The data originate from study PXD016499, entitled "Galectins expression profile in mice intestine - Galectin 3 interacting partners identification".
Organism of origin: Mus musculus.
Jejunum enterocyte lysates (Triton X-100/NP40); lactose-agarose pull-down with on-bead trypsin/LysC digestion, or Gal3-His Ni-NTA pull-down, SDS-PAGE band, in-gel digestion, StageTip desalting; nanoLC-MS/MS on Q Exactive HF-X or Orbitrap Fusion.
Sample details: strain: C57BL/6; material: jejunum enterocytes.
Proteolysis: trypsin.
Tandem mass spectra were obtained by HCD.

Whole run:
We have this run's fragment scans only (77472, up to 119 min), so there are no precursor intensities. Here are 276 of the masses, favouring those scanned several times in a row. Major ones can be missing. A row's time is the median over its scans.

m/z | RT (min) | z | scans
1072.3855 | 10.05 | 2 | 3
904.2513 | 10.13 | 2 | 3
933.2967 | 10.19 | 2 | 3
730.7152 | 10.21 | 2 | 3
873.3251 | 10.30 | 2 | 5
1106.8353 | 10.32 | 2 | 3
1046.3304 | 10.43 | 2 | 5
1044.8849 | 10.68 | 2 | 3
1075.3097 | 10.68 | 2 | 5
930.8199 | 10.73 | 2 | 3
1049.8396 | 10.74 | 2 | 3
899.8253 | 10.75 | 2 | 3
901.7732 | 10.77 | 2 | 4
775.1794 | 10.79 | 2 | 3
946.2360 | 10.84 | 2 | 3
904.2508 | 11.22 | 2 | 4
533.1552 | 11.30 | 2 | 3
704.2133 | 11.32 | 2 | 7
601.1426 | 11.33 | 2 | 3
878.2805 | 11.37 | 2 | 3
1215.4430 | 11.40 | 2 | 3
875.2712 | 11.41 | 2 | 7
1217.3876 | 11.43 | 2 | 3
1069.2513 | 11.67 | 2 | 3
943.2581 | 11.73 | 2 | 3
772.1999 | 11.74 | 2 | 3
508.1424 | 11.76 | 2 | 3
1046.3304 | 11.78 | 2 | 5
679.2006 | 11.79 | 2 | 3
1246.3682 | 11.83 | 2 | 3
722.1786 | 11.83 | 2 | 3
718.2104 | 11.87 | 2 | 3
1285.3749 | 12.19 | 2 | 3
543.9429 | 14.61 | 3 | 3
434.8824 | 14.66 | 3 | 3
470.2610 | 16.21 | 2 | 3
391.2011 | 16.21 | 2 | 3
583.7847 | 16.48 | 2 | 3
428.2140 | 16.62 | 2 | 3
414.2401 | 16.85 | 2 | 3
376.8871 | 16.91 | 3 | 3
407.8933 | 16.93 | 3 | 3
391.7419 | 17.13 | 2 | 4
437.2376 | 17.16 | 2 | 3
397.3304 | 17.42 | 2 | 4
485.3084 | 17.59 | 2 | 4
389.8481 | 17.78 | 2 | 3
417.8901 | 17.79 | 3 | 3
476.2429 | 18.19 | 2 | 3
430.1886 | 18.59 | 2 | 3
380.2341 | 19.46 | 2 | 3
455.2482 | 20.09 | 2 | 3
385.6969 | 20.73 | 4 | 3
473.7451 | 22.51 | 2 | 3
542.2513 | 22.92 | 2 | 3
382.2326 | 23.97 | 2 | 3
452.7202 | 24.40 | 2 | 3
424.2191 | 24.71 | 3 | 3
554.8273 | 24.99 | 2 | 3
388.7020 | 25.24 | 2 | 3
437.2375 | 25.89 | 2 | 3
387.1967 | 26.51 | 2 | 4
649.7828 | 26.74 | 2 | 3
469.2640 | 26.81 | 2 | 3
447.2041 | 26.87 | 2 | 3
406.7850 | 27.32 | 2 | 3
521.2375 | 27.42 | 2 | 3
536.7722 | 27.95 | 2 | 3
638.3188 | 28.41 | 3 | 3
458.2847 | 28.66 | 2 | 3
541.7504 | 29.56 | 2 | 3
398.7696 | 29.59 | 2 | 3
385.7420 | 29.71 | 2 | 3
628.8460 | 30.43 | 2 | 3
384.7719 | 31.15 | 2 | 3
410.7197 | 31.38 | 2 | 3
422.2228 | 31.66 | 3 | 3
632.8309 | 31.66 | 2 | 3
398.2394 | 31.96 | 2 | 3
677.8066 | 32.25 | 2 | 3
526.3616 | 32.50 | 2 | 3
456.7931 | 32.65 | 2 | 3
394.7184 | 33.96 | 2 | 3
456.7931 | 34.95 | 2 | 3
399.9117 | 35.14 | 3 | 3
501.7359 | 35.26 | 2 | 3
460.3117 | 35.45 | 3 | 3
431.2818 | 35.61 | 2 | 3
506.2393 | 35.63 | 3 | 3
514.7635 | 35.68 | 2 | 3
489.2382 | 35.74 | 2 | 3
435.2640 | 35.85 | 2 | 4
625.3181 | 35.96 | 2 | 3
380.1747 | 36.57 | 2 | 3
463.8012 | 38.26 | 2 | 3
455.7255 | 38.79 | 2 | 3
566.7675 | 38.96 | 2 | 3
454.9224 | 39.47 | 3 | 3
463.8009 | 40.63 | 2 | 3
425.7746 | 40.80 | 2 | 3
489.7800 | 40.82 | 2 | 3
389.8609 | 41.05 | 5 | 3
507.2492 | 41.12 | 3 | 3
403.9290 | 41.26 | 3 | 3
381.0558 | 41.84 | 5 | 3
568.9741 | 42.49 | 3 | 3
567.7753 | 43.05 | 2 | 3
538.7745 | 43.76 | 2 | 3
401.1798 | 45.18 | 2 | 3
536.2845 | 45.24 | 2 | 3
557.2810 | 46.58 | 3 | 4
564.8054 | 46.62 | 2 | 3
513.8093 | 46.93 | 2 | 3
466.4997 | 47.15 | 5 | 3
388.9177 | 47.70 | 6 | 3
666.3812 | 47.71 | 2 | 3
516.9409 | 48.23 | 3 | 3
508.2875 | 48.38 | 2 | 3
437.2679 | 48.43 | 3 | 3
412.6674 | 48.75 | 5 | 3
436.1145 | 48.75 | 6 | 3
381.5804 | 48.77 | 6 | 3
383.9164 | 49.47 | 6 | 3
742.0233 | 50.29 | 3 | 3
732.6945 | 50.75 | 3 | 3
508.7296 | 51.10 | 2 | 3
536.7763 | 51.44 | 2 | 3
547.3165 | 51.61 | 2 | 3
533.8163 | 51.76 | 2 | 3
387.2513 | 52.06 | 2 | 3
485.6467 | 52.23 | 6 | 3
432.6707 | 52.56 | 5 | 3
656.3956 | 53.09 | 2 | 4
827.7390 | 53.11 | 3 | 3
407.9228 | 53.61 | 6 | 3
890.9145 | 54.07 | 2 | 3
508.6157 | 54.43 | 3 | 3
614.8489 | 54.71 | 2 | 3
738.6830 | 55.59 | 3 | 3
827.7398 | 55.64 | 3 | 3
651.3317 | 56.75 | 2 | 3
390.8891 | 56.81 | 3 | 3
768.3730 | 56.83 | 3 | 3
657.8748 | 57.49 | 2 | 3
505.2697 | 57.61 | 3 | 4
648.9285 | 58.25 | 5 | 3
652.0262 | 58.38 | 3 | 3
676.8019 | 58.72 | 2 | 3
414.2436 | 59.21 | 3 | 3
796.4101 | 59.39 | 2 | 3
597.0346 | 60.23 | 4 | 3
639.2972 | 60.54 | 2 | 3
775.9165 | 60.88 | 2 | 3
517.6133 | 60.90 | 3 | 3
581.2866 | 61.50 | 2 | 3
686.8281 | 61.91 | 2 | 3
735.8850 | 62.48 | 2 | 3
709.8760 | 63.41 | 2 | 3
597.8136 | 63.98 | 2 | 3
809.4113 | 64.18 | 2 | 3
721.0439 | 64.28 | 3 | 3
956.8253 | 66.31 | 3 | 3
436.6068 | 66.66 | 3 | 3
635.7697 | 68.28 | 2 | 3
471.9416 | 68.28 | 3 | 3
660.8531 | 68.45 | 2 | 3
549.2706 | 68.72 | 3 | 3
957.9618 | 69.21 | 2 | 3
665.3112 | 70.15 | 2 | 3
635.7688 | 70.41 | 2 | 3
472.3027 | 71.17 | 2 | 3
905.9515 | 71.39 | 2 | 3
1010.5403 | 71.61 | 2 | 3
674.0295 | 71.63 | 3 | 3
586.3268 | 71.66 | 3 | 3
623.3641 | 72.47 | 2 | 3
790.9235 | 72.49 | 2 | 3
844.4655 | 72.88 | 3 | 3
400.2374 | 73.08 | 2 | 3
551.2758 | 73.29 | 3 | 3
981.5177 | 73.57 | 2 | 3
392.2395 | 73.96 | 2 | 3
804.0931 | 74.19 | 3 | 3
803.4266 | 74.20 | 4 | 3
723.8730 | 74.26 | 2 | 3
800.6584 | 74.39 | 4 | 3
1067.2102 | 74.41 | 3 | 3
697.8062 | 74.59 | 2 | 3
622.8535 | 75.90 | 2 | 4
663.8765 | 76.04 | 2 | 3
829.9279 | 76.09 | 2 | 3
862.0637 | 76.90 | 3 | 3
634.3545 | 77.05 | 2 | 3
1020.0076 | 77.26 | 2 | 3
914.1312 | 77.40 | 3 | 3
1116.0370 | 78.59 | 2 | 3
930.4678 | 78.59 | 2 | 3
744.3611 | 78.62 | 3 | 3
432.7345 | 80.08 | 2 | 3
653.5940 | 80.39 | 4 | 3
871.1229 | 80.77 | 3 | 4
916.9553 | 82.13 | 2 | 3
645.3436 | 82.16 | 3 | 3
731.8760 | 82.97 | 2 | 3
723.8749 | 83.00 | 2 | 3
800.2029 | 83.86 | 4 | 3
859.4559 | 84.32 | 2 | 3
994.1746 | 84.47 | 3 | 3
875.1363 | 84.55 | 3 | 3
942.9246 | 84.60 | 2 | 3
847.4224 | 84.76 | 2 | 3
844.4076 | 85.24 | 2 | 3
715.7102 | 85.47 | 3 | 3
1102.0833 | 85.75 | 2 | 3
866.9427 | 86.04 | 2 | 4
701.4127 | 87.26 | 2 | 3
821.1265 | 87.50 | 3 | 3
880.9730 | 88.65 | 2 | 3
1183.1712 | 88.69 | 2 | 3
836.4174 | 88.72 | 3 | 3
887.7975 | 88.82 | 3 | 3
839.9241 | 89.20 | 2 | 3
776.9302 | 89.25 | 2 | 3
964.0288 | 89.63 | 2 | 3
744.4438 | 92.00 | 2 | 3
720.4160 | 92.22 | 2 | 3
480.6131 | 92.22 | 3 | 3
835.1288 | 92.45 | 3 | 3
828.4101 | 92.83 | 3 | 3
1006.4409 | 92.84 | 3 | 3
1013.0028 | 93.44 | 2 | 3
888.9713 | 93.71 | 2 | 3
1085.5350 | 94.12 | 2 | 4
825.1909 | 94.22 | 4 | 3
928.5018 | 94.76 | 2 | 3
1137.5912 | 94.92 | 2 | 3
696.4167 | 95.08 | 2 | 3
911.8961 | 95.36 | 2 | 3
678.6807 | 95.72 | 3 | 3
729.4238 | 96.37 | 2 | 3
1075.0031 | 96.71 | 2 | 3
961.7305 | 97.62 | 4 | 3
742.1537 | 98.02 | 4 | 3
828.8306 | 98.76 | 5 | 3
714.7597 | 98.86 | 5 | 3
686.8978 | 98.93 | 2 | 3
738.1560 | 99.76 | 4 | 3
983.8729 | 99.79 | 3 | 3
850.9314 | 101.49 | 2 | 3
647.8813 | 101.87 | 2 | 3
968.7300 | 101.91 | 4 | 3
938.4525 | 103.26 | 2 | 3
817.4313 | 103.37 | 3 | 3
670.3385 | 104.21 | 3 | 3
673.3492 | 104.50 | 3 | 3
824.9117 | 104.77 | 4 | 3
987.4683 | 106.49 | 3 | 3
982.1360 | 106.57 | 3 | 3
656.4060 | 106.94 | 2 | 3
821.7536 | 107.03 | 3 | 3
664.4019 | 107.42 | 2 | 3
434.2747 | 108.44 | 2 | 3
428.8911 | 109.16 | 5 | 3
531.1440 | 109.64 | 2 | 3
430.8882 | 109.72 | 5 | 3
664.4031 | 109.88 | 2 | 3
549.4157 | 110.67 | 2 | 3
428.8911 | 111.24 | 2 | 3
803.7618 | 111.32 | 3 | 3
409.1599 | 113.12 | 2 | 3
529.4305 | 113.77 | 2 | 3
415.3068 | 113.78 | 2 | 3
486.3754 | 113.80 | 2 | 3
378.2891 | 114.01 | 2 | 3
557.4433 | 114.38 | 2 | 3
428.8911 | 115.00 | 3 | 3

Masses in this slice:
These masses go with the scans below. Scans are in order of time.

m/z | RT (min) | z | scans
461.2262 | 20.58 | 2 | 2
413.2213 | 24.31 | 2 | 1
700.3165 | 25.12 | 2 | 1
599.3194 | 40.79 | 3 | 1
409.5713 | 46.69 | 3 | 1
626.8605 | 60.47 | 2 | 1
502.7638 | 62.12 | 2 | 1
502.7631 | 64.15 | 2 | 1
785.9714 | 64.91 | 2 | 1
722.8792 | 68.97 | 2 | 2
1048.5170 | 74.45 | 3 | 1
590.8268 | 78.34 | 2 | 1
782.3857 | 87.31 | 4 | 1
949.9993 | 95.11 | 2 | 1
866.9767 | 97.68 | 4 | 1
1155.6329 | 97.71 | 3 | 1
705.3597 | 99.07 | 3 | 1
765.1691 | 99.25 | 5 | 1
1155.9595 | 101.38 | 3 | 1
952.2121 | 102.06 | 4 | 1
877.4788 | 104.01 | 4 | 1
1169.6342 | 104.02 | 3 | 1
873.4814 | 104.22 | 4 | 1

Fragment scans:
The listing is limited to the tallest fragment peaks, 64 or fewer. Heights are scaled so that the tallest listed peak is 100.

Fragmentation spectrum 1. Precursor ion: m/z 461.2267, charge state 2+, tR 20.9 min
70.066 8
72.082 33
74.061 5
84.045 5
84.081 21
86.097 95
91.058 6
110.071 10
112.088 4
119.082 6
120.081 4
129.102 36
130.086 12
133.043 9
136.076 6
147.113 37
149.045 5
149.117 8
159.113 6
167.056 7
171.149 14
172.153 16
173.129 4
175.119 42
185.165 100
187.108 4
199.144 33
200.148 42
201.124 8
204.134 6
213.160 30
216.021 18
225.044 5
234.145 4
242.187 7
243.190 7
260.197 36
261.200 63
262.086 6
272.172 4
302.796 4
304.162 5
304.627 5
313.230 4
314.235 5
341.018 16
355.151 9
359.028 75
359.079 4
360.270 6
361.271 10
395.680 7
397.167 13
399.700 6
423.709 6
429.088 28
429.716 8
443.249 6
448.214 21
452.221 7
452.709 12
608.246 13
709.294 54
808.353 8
Ions assigned: 175.119 = y1 +R, 448.214 = y4 +GTD, 608.246 = y5 +C[Carbamidomethyl], 304.627 = y5++, 709.294 = y6 +T, 355.151 = y6++, 213.160 = b2 +IV, 395.680 = y7-H2O++, 185.165 = a2, 452.221 = parent-H2O++, 452.709 = parent-NH3++, 72.082 = imm. V, 74.061 = imm. T, 86.097 = imm. L/I, 112.088 = imm. R-NH3, 133.043 = imm. C(cam)
Interpretation: IVTC[Carbamidomethyl]GTDR
Estimated probability: 99%
Next best: none in contention

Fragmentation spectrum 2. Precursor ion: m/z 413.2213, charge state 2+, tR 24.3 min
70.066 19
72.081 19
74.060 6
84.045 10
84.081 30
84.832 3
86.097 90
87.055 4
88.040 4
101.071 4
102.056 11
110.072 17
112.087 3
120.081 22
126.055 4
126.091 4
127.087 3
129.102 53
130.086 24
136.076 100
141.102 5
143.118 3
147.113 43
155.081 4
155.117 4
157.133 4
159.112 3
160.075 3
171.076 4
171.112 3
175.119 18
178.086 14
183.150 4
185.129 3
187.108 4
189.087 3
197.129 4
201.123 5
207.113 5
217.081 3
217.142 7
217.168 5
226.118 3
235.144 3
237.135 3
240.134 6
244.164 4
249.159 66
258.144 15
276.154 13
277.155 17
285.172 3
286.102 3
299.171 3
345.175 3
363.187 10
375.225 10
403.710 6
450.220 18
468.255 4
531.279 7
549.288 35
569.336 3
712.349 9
Ions assigned: 147.113 = y1 +K, 276.154 = y2 +E, 363.187 = y3 +S, 450.220 = y4 +S, 549.288 = y5 +V, 712.349 = y6 +Y, 277.155 = b2 +LY, 129.102 = y1-H2O, 130.086 = y1-NH3, 258.144 = y2-H2O, 345.175 = y3-H2O, 531.279 = y5-H2O, 249.159 = a2, 159.112 = int. VS-CO, 187.108 = int. VS, 189.087 = int. SE-CO, 217.081 = int. SE, 72.081 = imm. V, 84.045 = imm. E-H2O, 84.081 = imm. K-NH3, 86.097 = imm. L/I, 102.056 = imm. E, 136.076 = imm. Y
Interpretation: LYVSSEK
Estimated probability: 99%
Next best: none in contention

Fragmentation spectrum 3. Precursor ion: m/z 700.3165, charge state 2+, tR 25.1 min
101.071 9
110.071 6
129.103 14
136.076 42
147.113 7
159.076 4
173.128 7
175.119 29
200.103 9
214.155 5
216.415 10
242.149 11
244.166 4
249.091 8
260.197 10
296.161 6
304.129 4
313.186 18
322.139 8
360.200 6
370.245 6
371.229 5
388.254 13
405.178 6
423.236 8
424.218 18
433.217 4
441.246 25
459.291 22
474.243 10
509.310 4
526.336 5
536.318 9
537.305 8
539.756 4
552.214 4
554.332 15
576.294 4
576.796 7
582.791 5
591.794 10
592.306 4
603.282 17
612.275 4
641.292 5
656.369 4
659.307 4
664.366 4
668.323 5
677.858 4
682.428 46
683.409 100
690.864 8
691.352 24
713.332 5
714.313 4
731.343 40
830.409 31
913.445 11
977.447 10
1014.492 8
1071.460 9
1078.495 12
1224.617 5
Ions assigned: 175.119 = y1 +R, 360.200 = y3 +GQ, 474.243 = y4 +N, 603.282 = y5 +E, 731.343 = y6 +Q, 830.409 = y7 +V, 977.447 = y8 +M[Oxidation], 1078.495 = y9 +T, 539.756 = y9++, 159.076 = b2 +TG, 322.139 = b3 +Y, 713.332 = y6-H2O, 714.313 = y6-NH3, 913.445 = y8-CH4SO, 1014.492 = y9-CH4SO, 612.275 = y10-H2O++, 304.129 = b3-H2O, 405.178 = b4-H2O, 552.214 = b5-H2O, 101.071 = imm. Q, 136.076 = imm. Y
Interpretation: TGYTM[Oxidation]VQENGQR
Estimated probability: 99%
Next best: none in contention

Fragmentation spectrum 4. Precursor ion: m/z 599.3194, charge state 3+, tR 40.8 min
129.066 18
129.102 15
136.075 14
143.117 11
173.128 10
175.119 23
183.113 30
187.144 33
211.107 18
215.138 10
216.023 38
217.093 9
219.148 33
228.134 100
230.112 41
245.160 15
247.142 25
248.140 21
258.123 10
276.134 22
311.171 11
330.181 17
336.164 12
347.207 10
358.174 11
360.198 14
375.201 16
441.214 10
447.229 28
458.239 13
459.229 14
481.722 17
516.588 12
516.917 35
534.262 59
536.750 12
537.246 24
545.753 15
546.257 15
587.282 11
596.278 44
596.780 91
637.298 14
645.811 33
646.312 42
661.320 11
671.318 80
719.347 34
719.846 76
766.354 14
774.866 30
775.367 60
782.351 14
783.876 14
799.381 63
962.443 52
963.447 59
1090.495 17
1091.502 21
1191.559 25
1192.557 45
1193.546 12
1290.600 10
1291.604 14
Ions assigned: no assignments
Interpretation: none found
A peptide near this m/z would explain some peaks: GAVQFVTQYQHSSGQR [z=3] - 129.066 = b2, 175.119 = y1, 228.134 = b3, 360.198 = y3, 447.229 = y4, 534.262 = y5, 671.318 = y6, 799.381 = y7, 962.443 = y8, 1090.495 = y9

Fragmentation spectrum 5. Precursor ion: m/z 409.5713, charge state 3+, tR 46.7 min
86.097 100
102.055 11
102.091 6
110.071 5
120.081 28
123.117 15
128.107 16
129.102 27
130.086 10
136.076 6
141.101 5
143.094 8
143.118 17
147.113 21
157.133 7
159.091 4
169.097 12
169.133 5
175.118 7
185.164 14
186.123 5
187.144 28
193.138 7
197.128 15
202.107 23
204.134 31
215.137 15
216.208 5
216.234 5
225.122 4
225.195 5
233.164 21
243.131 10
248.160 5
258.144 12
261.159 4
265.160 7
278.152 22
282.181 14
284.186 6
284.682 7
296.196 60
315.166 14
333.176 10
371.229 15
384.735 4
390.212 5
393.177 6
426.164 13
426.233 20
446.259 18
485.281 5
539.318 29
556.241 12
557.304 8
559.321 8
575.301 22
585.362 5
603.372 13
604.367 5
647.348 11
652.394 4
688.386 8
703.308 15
Ions assigned: 147.113 = y1 +K, 204.134 = y2 +G, 333.176 = y3 +E, 446.259 = y4 +L, 575.301 = y5 +E, 688.386 = y6 +L, 485.281 = y9++ +PAL, 258.144 = b2 +KE, 426.233 = b4 +PA, 539.318 = b5 +L, 129.102 = y1-H2O, 130.086 = y1-NH3, 186.123 = y2-H2O, 315.166 = y3-H2O, 169.097 = b3-H2O++, 261.159 = b5-H2O++, 282.181 = int. PAL, 86.097 = imm. L/I, 102.055 = imm. E
Interpretation: KEPALLELEGK
Estimated probability: 99%
Next best: none in contention

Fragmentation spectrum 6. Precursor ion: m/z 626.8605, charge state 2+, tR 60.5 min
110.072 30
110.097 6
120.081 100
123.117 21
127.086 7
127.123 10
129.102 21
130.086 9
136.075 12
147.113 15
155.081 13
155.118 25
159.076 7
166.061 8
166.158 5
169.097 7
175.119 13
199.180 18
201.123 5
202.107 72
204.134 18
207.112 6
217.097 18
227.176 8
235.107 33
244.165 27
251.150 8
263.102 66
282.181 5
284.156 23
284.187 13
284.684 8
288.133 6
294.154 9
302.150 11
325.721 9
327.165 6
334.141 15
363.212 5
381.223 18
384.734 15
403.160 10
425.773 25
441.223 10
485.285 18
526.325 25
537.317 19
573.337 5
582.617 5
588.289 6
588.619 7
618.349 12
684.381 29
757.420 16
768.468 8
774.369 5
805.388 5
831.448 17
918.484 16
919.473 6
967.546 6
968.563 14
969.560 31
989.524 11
Ions assigned: no assignments
Interpretation: unidentified

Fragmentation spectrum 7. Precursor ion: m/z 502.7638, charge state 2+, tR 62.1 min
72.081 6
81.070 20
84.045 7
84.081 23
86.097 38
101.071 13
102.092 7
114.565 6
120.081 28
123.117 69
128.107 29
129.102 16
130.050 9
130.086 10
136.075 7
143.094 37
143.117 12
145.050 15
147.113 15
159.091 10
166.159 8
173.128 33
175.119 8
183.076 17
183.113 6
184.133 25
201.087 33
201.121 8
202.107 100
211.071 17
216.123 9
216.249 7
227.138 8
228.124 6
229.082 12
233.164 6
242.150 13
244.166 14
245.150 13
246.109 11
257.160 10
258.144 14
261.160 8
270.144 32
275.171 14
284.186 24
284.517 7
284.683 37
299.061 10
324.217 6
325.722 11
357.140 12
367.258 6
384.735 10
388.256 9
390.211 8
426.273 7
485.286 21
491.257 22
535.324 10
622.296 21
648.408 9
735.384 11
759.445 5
Ions assigned: 175.119 = y1 +R, 390.211 = y4 +AGS, 491.257 = y5 +T, 622.296 = y6 +M, 735.384 = y7 +I, 270.144 = b2 +[Acetyl]-LN, 128.107 = a1, 242.150 = a2, 86.097 = imm. L/I
Interpretation: [Acetyl]-LNIMTAGSR
Estimated probability: 70%
Next best: none in contention

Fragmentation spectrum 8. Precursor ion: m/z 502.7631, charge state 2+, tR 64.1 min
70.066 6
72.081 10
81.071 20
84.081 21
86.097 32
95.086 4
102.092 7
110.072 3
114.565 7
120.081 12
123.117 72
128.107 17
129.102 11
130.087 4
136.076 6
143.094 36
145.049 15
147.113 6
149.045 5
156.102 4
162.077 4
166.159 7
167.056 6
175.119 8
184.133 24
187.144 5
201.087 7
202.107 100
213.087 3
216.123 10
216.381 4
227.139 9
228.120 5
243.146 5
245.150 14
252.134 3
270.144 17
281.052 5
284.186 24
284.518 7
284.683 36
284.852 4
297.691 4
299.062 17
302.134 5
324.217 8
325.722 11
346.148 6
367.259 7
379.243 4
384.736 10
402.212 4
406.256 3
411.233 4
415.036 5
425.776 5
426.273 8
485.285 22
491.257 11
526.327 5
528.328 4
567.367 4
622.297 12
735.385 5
Ions assigned: 175.119 = y1 +R, 491.257 = y5, 622.297 = y6 +M, 735.385 = y7 +I, 156.102 = b1 +[Acetyl]-L, 270.144 = b2 +N, 252.134 = b2-H2O, 128.107 = a1, 86.097 = imm. L/I
Interpretation: [Acetyl]-LNIMTAGSR
Estimated probability: 40%
Next best: none in contention

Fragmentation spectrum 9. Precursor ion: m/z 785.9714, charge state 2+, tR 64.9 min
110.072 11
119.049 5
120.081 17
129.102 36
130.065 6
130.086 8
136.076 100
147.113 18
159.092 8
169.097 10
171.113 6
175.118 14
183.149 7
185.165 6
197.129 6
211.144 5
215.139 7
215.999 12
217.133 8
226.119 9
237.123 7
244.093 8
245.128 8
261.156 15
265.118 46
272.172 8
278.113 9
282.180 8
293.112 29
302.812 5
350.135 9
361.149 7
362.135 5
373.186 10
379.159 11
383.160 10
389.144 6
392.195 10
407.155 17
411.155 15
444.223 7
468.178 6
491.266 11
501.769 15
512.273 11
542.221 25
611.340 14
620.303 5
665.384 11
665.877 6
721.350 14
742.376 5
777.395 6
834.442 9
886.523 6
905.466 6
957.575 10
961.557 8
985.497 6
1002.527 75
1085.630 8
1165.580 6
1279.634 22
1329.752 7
Ions assigned: 147.113 = y1 +K, 886.523 = y9, 957.575 = y10 +A, 1085.630 = y11 +Q, 1329.752 = y13 +PF, 665.384 = y13++, 129.102 = y1-H2O, 130.086 = y1-NH3, 120.081 = imm. F
Interpretation: KLPFQAVTAQLAGVK
Estimated probability: 90%
Next best: none in contention
Probable co-eluting peptide: YEGGYPALTEVMNK [z=2] - 261.156 = y2, 293.112 = b2, 350.135 = b3, 392.195 = y3, 407.155 = b4, 491.266 = y4, 620.303 = y5, 721.350 = y6, 834.442 = y7, 1002.527 = y9, 1279.634 = y12

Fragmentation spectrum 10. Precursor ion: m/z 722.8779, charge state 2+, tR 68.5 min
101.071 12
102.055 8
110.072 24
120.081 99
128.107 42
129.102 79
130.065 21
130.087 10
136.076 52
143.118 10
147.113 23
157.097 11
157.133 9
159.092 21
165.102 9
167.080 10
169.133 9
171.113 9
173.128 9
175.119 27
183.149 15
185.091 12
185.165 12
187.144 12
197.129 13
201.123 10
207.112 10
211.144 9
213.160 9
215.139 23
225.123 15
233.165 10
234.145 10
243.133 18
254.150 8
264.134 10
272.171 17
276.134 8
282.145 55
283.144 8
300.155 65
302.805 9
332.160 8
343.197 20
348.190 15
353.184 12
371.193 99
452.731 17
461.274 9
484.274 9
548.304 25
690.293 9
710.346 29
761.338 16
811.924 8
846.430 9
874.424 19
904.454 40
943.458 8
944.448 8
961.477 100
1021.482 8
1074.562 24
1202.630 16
Ions assigned: 147.113 = y1 +K, 234.145 = y2 +S, 348.190 = y3 +N, 461.274 = y4 +L, 548.304 = y5 +S, 904.454 = y8 +PC[Carbamidomethyl]V, 452.731 = y8++, 961.477 = y9 +G, 1074.562 = y10 +I, 1202.630 = y12 +GA, 243.133 = b2 +[Acetyl]-IS, 300.155 = b3 +G, 371.193 = b4 +A, 484.274 = b5 +I, 129.102 = y1-H2O, 130.087 = y1-NH3, 943.458 = y9-H2O, 944.448 = y9-NH3, 225.123 = b2-H2O, 282.145 = b3-H2O, 353.184 = b4-H2O, 128.107 = a1, 215.139 = a2, 343.197 = a4, 143.118 = int. IG-CO, 171.113 = int. IG, 173.128 = int. SL-CO, 201.123 = int. SL
Interpretation: [Acetyl]-ISGAIGPC[Carbamidomethyl]VSLNSK
Estimated probability: 85%
Next best: none in contention

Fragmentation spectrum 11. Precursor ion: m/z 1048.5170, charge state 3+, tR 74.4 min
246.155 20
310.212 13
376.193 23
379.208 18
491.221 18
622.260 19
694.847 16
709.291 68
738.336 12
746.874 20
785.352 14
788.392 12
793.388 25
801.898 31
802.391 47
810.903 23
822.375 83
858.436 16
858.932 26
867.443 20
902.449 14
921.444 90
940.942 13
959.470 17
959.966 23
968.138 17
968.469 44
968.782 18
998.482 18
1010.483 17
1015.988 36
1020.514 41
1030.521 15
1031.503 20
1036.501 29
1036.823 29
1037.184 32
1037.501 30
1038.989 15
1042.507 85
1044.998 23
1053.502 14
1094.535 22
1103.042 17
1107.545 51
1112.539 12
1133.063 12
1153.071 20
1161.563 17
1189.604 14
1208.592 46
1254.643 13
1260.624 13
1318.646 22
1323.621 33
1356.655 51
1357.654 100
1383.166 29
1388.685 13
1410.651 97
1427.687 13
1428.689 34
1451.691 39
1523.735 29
Ions assigned: 376.193 = y3 +NSR, 491.221 = y4 +D, 622.260 = y5 +M, 709.291 = y6 +S, 822.375 = y7 +L, 921.444 = y8 +V, 1020.514 = y9 +V, 1107.545 = y10 +S, 1208.592 = y11 +T, 1323.621 = y12 +D, 1410.651 = y13 +S, 1523.735 = y14 +I, 1133.063 = y20++, 1189.604 = y21++ +I, 1318.646 = y23++ +EE, 1383.166 = y24++ +E, 1451.691 = y25++ +H, 968.138 = y25+++, 379.208 = b3 +QIH, 746.874 = b12++, 810.903 = b13++ +Q, 867.443 = b14++ +I, 968.469 = b16++ +SD, 1260.624 = b10-NH3, 1388.685 = b11-NH3, 694.847 = b11-NH3++, 801.898 = b13-H2O++, 802.391 = b13-NH3++, 858.436 = b14-H2O++, 858.932 = b14-NH3++, 902.449 = b15-NH3++, 959.470 = b16-H2O++, 959.966 = b16-NH3++, 1010.483 = b17-NH3++, 1053.502 = b18-H2O++, 1103.042 = b19-H2O++, 1153.071 = b20-NH3++, 1042.507 = parent-H2O+++
Interpretation: QIHEEEIRELQSQISDTSVVLSMDNSR
Estimated probability: 99%
Next best: none in contention

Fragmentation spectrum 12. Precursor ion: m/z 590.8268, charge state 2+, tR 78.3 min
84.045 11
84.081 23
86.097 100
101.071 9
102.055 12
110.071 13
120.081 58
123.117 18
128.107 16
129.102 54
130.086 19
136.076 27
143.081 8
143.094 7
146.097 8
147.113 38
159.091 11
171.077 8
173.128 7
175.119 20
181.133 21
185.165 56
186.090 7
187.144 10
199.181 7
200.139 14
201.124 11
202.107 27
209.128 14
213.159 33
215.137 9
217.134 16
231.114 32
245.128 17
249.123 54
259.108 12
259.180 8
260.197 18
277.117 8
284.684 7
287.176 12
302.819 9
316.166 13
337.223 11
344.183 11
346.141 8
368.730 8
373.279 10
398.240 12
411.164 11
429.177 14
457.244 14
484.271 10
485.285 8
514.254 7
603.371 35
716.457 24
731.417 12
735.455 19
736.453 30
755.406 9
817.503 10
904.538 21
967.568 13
Ions assigned: 147.113 = y1 +K, 260.197 = y2 +L, 373.279 = y3 +L, 603.371 = y5 +TE, 716.457 = y6 +L, 817.503 = y7 +T, 904.538 = y8 +S, 277.117 = b2 +EF, 129.102 = y1-H2O, 130.086 = y1-NH3, 259.108 = b2-H2O, 346.141 = b3-H2O, 102.055 = a1, 249.123 = a2, 344.183 = int. LTE, 84.045 = imm. E-H2O, 84.081 = imm. K-NH3, 86.097 = imm. L/I, 120.081 = imm. F
Interpretation: EFSTLTELLK
Estimated probability: 99%
Next best: none in contention

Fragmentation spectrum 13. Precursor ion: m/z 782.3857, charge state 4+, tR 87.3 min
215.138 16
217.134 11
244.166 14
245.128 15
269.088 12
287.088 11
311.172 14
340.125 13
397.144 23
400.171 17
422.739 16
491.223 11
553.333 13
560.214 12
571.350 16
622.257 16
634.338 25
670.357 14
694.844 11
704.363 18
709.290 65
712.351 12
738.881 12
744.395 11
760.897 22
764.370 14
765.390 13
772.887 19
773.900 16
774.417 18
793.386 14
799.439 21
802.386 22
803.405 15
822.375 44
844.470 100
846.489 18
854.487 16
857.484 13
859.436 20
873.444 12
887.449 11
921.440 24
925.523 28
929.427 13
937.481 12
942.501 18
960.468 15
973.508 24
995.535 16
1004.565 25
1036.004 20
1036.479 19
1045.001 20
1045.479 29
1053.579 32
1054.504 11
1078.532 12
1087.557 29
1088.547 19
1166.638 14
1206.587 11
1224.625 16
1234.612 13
Relative to scan 11, this peptide measures about 17.02 Da lighter. Shared peaks include that scan's y5, y6, y7 and y8. Shifted by that mass, divided by the ion's charge: that scan's b13++ to 802.386.
Ions assigned: 622.257 = y5, 709.290 = y6 +S, 822.375 = y7 +L, 921.440 = y8 +V, 491.223 = b4, 694.844 = b11++, 802.386 = b13++ +SQ, 793.386 = b13-H2O++, 1045.479 = b18-NH3++
Interpretation: [Gln->pyro-Glu]-QIHEEEIRELQSQISDTSVVLSMDNSR
Estimated probability: 90%
Next best: none in contention

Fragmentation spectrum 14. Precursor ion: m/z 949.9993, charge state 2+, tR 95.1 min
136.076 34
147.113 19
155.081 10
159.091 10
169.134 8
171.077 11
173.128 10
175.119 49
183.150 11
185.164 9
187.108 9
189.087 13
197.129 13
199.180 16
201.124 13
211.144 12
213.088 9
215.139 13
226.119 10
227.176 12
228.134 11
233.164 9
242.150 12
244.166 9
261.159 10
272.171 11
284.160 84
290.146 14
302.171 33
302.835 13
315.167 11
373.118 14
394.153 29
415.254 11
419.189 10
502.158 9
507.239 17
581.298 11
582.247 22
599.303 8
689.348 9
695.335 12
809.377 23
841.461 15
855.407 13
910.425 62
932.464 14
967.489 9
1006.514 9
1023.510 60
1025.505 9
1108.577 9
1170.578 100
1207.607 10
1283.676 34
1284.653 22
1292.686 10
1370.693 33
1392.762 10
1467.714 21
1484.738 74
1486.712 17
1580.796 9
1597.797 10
Ions assigned: 175.119 = y1 +R, 290.146 = y2 +D, 419.189 = y3 +E, 582.247 = y4 +Y, 695.335 = y5 +L, 809.377 = y6 +N, 910.425 = y7 +T, 1023.510 = y8 +L, 1170.578 = y9 +F, 1370.693 = y11 +SL, 1484.738 = y12 +N, 189.087 = b2 +ST, 302.171 = b3 +L, 415.254 = b4 +I, 1467.714 = y12-NH3, 1580.796 = y13-NH3, 171.077 = b2-H2O, 284.160 = b3-H2O, 599.303 = b6-NH3, 173.128 = int. SL-CO, 197.129 = int. TL-H2O, 199.180 = int. LI-CO, 201.124 = int. SL, 215.139 = int. TL, 227.176 = int. LI, 228.134 = int. IN, 233.164 = int. LF-CO, 261.159 = int. LF, 315.167 = int. INS, 136.076 = imm. Y
Interpretation: STLINSLFLTNLYEDR
Estimated probability: 99%
Next best: none in contention

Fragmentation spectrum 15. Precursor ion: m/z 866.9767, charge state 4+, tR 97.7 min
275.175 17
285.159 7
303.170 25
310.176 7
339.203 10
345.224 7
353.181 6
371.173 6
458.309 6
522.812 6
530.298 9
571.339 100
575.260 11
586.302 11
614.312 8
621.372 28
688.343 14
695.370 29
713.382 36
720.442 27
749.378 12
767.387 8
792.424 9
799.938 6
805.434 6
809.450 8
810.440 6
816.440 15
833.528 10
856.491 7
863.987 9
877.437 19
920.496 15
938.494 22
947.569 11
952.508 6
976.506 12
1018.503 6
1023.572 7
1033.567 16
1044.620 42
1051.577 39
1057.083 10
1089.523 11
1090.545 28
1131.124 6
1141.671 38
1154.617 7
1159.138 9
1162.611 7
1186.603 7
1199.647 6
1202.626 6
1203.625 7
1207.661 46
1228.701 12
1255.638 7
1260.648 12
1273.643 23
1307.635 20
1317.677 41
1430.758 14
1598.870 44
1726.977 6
Ions assigned: 345.224 = y3 +GLR, 458.309 = y4 +I, 621.372 = y5 +Y, 720.442 = y6 +V, 833.528 = y7 +I, 947.569 = y8 +N, 1044.620 = y9 +P, 522.812 = y9++, 1141.671 = y10 +P, 571.339 = y10++, 1228.701 = y11 +S, 1598.870 = y14 +PC[Carbamidomethyl]L, 799.938 = y14++, 1726.977 = y15 +K, 863.987 = y15++, 1057.083 = y18++ +SWI, 1159.138 = y20++ +GF, 1207.661 = y21++ +P, 805.434 = y21+++, 614.312 = b5, 713.382 = b6 +V, 810.440 = b7 +P, 938.494 = b8 +Q, 1051.577 = b9 +L, 1162.611 = b20++, 353.181 = b3-H2O, 695.370 = b6-H2O, 792.424 = b7-H2O, 1033.567 = b9-H2O, 1202.626 = b21-NH3++, 339.203 = int. PQL, 371.173 = int. PC[Carbamidomethyl]L, 575.260 = int. PGFSW, 688.343 = int. PGFSWI
Interpretation: ELQDKVPQLPGFSWIKPC[Carbamidomethyl]LSPPNIVYIGLR
Estimated probability: 99%
Next best: none in contention

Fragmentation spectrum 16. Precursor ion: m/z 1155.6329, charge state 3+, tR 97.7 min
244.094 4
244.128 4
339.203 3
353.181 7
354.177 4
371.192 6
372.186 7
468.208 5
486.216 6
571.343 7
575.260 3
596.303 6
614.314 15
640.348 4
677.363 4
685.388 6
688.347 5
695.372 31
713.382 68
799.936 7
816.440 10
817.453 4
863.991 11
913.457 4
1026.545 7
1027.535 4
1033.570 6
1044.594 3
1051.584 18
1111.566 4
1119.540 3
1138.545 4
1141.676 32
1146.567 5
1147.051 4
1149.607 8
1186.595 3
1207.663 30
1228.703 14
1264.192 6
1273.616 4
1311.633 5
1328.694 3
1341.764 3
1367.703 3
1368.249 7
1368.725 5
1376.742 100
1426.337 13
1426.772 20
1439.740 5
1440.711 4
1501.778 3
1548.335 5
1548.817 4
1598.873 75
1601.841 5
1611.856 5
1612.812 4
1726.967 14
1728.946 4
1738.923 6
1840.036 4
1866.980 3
The same neutral mass as scan 15, at another charge and at about the same time. Shared peaks include scan 15's y10, y10++, y11, y14, y14++, y15, y15++ and y21++.
Ions assigned: 1141.676 = y10, 571.343 = y10++, 1228.703 = y11 +S, 1341.764 = y12 +L, 1598.873 = y14 +PC[Carbamidomethyl], 799.936 = y14++, 1726.967 = y15 +K, 863.991 = y15++, 1840.036 = y16 +I, 1207.663 = y21++, 1264.192 = y22++ +L, 1376.742 = y24++ +PQ, 1611.856 = y28++, 371.192 = b3 +ELQ, 486.216 = b4 +D, 614.314 = b5 +K, 713.382 = b6 +V, 1051.584 = b9 +PQL, 1439.740 = b13, 1738.923 = b15 +WI, 1866.980 = b16 +K, 1368.249 = y24-NH3++, 353.181 = b3-H2O, 468.208 = b4-H2O, 596.303 = b5-H2O, 695.372 = b6-H2O, 1033.570 = b9-H2O, 685.388 = a6, 1149.607 = parent-H2O+++, 244.094 = int. QD, 244.128 = int. DK, 339.203 = int. PQL, 372.186 = int. QDK, 575.260 = int. PGFSW, 640.348 = int. PQLPGF, 688.347 = int. PGFSWI
Interpretation: ELQDKVPQLPGFSWIKPC[Carbamidomethyl]LSPPNIVYIGLR
Estimated probability: 90%
Next best: none in contention

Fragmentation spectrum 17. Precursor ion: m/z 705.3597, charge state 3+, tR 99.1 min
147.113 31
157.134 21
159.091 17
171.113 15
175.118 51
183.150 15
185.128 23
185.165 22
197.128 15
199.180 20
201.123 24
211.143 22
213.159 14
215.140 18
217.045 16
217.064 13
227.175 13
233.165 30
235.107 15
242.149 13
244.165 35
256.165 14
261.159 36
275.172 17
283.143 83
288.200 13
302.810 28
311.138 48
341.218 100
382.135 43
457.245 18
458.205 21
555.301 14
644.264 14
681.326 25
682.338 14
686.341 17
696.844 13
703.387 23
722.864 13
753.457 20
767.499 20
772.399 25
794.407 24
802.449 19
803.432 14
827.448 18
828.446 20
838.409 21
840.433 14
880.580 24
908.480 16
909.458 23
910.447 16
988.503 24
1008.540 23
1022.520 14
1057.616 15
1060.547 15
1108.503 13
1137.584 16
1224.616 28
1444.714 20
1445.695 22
Ions assigned: 147.113 = y1 +K, 457.245 = y3 +FY, 681.326 = y5 +SH, 794.407 = y6 +L, 1008.540 = y8 +TL, 1137.584 = y9 +E, 1224.616 = y10 +S, 1444.714 = y12 +GY, 722.864 = y12++, 772.399 = y13++ +V, 311.138 = b2 +FY, 458.205 = b3 +F, 283.143 = a2
Interpretation: FYFLVGYSETLLSHFYK
Estimated probability: 99%
Next best: none in contention

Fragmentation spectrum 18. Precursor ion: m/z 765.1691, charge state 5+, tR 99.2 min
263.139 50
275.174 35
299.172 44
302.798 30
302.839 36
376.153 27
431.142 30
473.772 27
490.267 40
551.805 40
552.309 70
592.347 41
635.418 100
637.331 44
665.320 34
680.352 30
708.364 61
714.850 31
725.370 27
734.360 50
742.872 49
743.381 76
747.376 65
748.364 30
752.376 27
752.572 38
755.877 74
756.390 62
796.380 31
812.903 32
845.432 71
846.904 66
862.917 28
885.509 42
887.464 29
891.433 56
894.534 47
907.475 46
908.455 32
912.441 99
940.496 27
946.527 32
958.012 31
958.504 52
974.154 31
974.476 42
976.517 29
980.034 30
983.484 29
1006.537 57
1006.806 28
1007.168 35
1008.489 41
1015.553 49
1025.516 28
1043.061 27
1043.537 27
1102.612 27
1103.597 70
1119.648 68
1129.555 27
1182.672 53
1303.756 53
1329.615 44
Ions assigned: 275.174 = y2 +QK, 490.267 = y5 +SGA, 637.331 = y6 +F, 708.364 = y7 +A, 845.432 = y8 +H, 1008.489 = y9 +Y, 1329.615 = y12 +SSF, 665.320 = y12++, 714.850 = y13++ +V, 796.380 = y14++ +Y, 846.904 = y15++ +T, 912.441 = y16++ +M, 376.153 = b3 +M[Oxidation]LD, 431.142 = int. DAED
Interpretation: M[Oxidation]LDAEDIVNTARPDEKAIMTYVSSFYHAFSGAQK
Estimated probability: 55%
Next best: MLDAEDIVNTARPDEKAIM[Oxidation]TYVSSFYHAFSGAQK, probability 30%

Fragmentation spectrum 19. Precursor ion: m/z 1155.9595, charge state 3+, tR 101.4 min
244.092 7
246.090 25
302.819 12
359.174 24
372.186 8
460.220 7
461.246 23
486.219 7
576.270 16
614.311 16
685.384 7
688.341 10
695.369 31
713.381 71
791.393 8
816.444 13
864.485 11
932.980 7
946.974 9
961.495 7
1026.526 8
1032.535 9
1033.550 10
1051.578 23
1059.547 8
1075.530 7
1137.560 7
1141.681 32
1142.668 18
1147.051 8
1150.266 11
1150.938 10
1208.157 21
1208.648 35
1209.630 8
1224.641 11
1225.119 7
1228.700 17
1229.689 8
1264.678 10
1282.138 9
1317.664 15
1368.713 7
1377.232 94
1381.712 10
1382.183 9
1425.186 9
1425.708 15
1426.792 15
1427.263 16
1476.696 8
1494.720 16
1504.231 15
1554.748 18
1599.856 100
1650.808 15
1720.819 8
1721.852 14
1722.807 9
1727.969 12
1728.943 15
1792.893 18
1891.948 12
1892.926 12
Relative to scan 15, this peptide measures about 0.98 Da heavier. The peaks in common include that scan's b5, b6 and b9. Moved by the same mass, divided by the ion's charge: that scan's y10 to 1142.668, y11 to 1229.689, y14 to 1599.856, y15 to 1727.969, y15++ to 864.485.
Ions assigned: 1142.668 = y10, 1229.689 = y11 +S, 1599.856 = y14 +PC[Carbamidomethyl]L, 1727.969 = y15 +K, 864.485 = y15++, 1208.157 = y21++, 1264.678 = y22++ +L, 1377.232 = y24++ +PQ, 1426.792 = y25++ +V, 486.219 = b4, 614.311 = b5 +K, 713.381 = b6 +V, 1051.578 = b9 +PQL, 1368.713 = y24-NH3++, 695.369 = b6-H2O, 461.246 = b8-NH3++, 1033.550 = b9-H2O, 685.384 = a6, 1150.266 = parent-NH3+++, 244.092 = int. QD, 372.186 = int. QDK, 688.341 = int. PGFSWI
Interpretation: ELQDKVPQLPGFSWIKPC[Carbamidomethyl]LSPPN[Deamidated]IVYIGLR
Estimated probability: 65%
Next best: none in contention

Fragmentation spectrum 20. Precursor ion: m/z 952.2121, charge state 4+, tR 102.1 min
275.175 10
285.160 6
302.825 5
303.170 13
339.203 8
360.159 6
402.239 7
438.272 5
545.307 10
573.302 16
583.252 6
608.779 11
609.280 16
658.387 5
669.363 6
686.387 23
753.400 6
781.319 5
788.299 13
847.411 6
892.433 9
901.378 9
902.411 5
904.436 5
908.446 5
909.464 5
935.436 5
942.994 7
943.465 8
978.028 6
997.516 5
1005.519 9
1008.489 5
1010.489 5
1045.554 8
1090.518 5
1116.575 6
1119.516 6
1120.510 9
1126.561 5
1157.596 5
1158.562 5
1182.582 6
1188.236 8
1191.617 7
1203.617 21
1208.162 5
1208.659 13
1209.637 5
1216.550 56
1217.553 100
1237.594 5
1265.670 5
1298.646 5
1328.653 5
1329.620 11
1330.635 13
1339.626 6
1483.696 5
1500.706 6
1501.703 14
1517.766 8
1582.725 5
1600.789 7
Ions assigned: 275.175 = y2 +QK, 1008.489 = y9, 1329.620 = y12 +SSF, 360.159 = b3 +MLD, 1330.635 = y12 isotope
Interpretation: MLDAEDIVNTARPDEKAIMTYVSSFYHAFSGAQK
Estimated probability: 60%
Next best: none in contention

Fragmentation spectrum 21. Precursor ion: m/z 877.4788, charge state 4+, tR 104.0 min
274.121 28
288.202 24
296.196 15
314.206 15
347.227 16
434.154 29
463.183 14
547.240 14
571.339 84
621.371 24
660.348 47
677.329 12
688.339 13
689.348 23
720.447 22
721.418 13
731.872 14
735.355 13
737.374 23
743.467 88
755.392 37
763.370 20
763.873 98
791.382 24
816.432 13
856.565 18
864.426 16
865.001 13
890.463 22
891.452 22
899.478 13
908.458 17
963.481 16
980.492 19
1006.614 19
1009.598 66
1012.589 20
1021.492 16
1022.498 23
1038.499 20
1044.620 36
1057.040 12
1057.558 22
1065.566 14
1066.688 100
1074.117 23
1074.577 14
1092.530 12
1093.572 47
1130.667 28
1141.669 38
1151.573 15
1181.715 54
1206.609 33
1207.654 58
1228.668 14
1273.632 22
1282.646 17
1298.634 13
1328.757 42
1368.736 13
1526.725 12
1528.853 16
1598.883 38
Ions assigned: 288.202 = y2 +LR, 621.371 = y5 +YIG, 720.447 = y6 +V, 1044.620 = y9 +PNI, 1141.669 = y10 +P, 571.339 = y10++, 1598.883 = y14, 1207.654 = y21++, 755.392 = b6, 980.492 = b8 +PQ, 737.374 = b6-H2O, 963.481 = b8-NH3, 689.348 = b12-NH3++
Interpretation: [Acetyl]-ELQDKVPQLPGFSWIKPC[Carbamidomethyl]LSPPNIVYIGLR
Estimated probability: 35%
Next best: none in contention

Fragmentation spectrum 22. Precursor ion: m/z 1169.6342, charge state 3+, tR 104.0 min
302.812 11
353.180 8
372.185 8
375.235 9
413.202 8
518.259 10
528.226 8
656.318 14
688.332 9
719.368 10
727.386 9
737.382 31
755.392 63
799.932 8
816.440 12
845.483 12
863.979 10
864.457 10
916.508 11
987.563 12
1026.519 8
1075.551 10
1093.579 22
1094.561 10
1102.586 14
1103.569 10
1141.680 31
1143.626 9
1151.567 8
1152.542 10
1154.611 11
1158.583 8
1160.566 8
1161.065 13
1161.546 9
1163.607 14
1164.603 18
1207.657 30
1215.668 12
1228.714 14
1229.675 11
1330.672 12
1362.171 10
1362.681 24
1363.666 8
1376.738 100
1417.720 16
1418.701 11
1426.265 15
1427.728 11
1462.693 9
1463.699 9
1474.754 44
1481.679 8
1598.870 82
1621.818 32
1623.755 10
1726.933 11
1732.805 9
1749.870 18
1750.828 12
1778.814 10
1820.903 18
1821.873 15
Ions assigned: 1141.680 = y10, 1228.714 = y11 +S, 1598.870 = y14 +PC[Carbamidomethyl]L, 799.932 = y14++, 1726.933 = y15 +K, 863.979 = y15++, 1207.657 = y21++, 1376.738 = y24++ +PQL, 1426.265 = y25++ +V, 413.202 = b3 +[Acetyl]-ELQ, 528.226 = b4 +D, 656.318 = b5 +K, 755.392 = b6 +V, 1093.579 = b9 +PQL, 737.382 = b6-H2O, 1075.551 = b9-H2O, 1229.675 = b11-H2O, 1163.607 = parent-H2O+++, 372.185 = int. QDK
Interpretation: [Acetyl]-ELQDKVPQLPGFSWIKPC[Carbamidomethyl]LSPPNIVYIGLR
Estimated probability: 30%
Next best: none in contention

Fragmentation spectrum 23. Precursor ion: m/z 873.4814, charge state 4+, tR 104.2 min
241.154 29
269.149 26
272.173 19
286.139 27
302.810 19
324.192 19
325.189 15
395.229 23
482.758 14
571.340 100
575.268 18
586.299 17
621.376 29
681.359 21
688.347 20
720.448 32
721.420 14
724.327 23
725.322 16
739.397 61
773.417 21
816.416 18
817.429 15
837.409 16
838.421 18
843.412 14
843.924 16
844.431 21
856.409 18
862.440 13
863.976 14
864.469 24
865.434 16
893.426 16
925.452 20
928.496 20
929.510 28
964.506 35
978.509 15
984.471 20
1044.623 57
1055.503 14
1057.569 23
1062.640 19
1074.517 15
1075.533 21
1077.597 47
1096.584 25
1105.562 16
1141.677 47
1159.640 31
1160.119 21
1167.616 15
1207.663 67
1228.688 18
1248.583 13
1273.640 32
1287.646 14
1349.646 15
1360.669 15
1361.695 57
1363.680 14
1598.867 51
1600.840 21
Ions assigned: 621.376 = y5, 720.448 = y6 +V, 1044.623 = y9 +PNI, 1141.677 = y10 +P, 571.340 = y10++, 1228.688 = y11 +S, 1598.867 = y14 +PC[Carbamidomethyl]L, 863.976 = y15++ +K, 1207.663 = y21++, 269.149 = b2 +[Delta:H(2)C(2)]-EL, 739.397 = b6, 964.506 = b8 +PQ, 482.758 = b8++, 1077.597 = b9 +L, 816.416 = b21+++, 1361.695 = b12-NH3, 681.359 = b12-NH3++, 817.429 = b14-H2O++, 241.154 = a2, 325.189 = int. VPQ, 395.229 = int. LSPP, 688.347 = int. PGFSWI
Interpretation: [Delta:H(2)C(2)]-ELQDKVPQLPGFSWIKPC[Carbamidomethyl]LSPPNIVYIGLR
Estimated probability: 40%
Next best: none in contention

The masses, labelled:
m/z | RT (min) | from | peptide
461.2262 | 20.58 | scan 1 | IVTC[Carbamidomethyl]GTDR
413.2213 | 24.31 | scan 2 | LYVSSEK
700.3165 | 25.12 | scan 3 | TGYTM[Oxidation]VQENGQR
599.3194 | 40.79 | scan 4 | unknown
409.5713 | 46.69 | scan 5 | KEPALLELEGK
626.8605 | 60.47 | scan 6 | unknown
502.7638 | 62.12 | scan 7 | [Acetyl]-LNIMTAGSR (uncertain)
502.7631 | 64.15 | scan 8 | [Acetyl]-LNIMTAGSR (only a guess)
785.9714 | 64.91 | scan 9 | KLPFQAVTAQLAGVK
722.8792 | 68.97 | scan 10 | [Acetyl]-ISGAIGPC[Carbamidomethyl]VSLNSK
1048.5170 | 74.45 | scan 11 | QIHEEEIRELQSQISDTSVVLSMDNSR
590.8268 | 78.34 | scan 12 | EFSTLTELLK
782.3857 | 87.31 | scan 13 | [Gln->pyro-Glu]-QIHEEEIRELQSQISDTSVVLSMDNSR
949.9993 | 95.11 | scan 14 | STLINSLFLTNLYEDR
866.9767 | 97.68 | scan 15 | ELQDKVPQLPGFSWIKPC[Carbamidomethyl]LSPPNIVYIGLR
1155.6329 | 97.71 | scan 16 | ELQDKVPQLPGFSWIKPC[Carbamidomethyl]LSPPNIVYIGLR
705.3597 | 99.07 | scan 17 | FYFLVGYSETLLSHFYK
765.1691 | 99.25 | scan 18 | M[Oxidation]LDAEDIVNTARPDEKAIMTYVSSFYHAFSGAQK (site uncertain)
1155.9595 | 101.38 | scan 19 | ELQDKVPQLPGFSWIKPC[Carbamidomethyl]LSPPN[Deamidated]IVYIGLR (uncertain)
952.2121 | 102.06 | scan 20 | MLDAEDIVNTARPDEKAIMTYVSSFYHAFSGAQK (uncertain)
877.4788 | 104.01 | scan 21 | [Acetyl]-ELQDKVPQLPGFSWIKPC[Carbamidomethyl]LSPPNIVYIGLR (only a guess)
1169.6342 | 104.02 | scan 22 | [Acetyl]-ELQDKVPQLPGFSWIKPC[Carbamidomethyl]LSPPNIVYIGLR (only a guess)
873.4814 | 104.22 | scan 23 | [Delta:H(2)C(2)]-ELQDKVPQLPGFSWIKPC[Carbamidomethyl]LSPPNIVYIGLR (only a guess)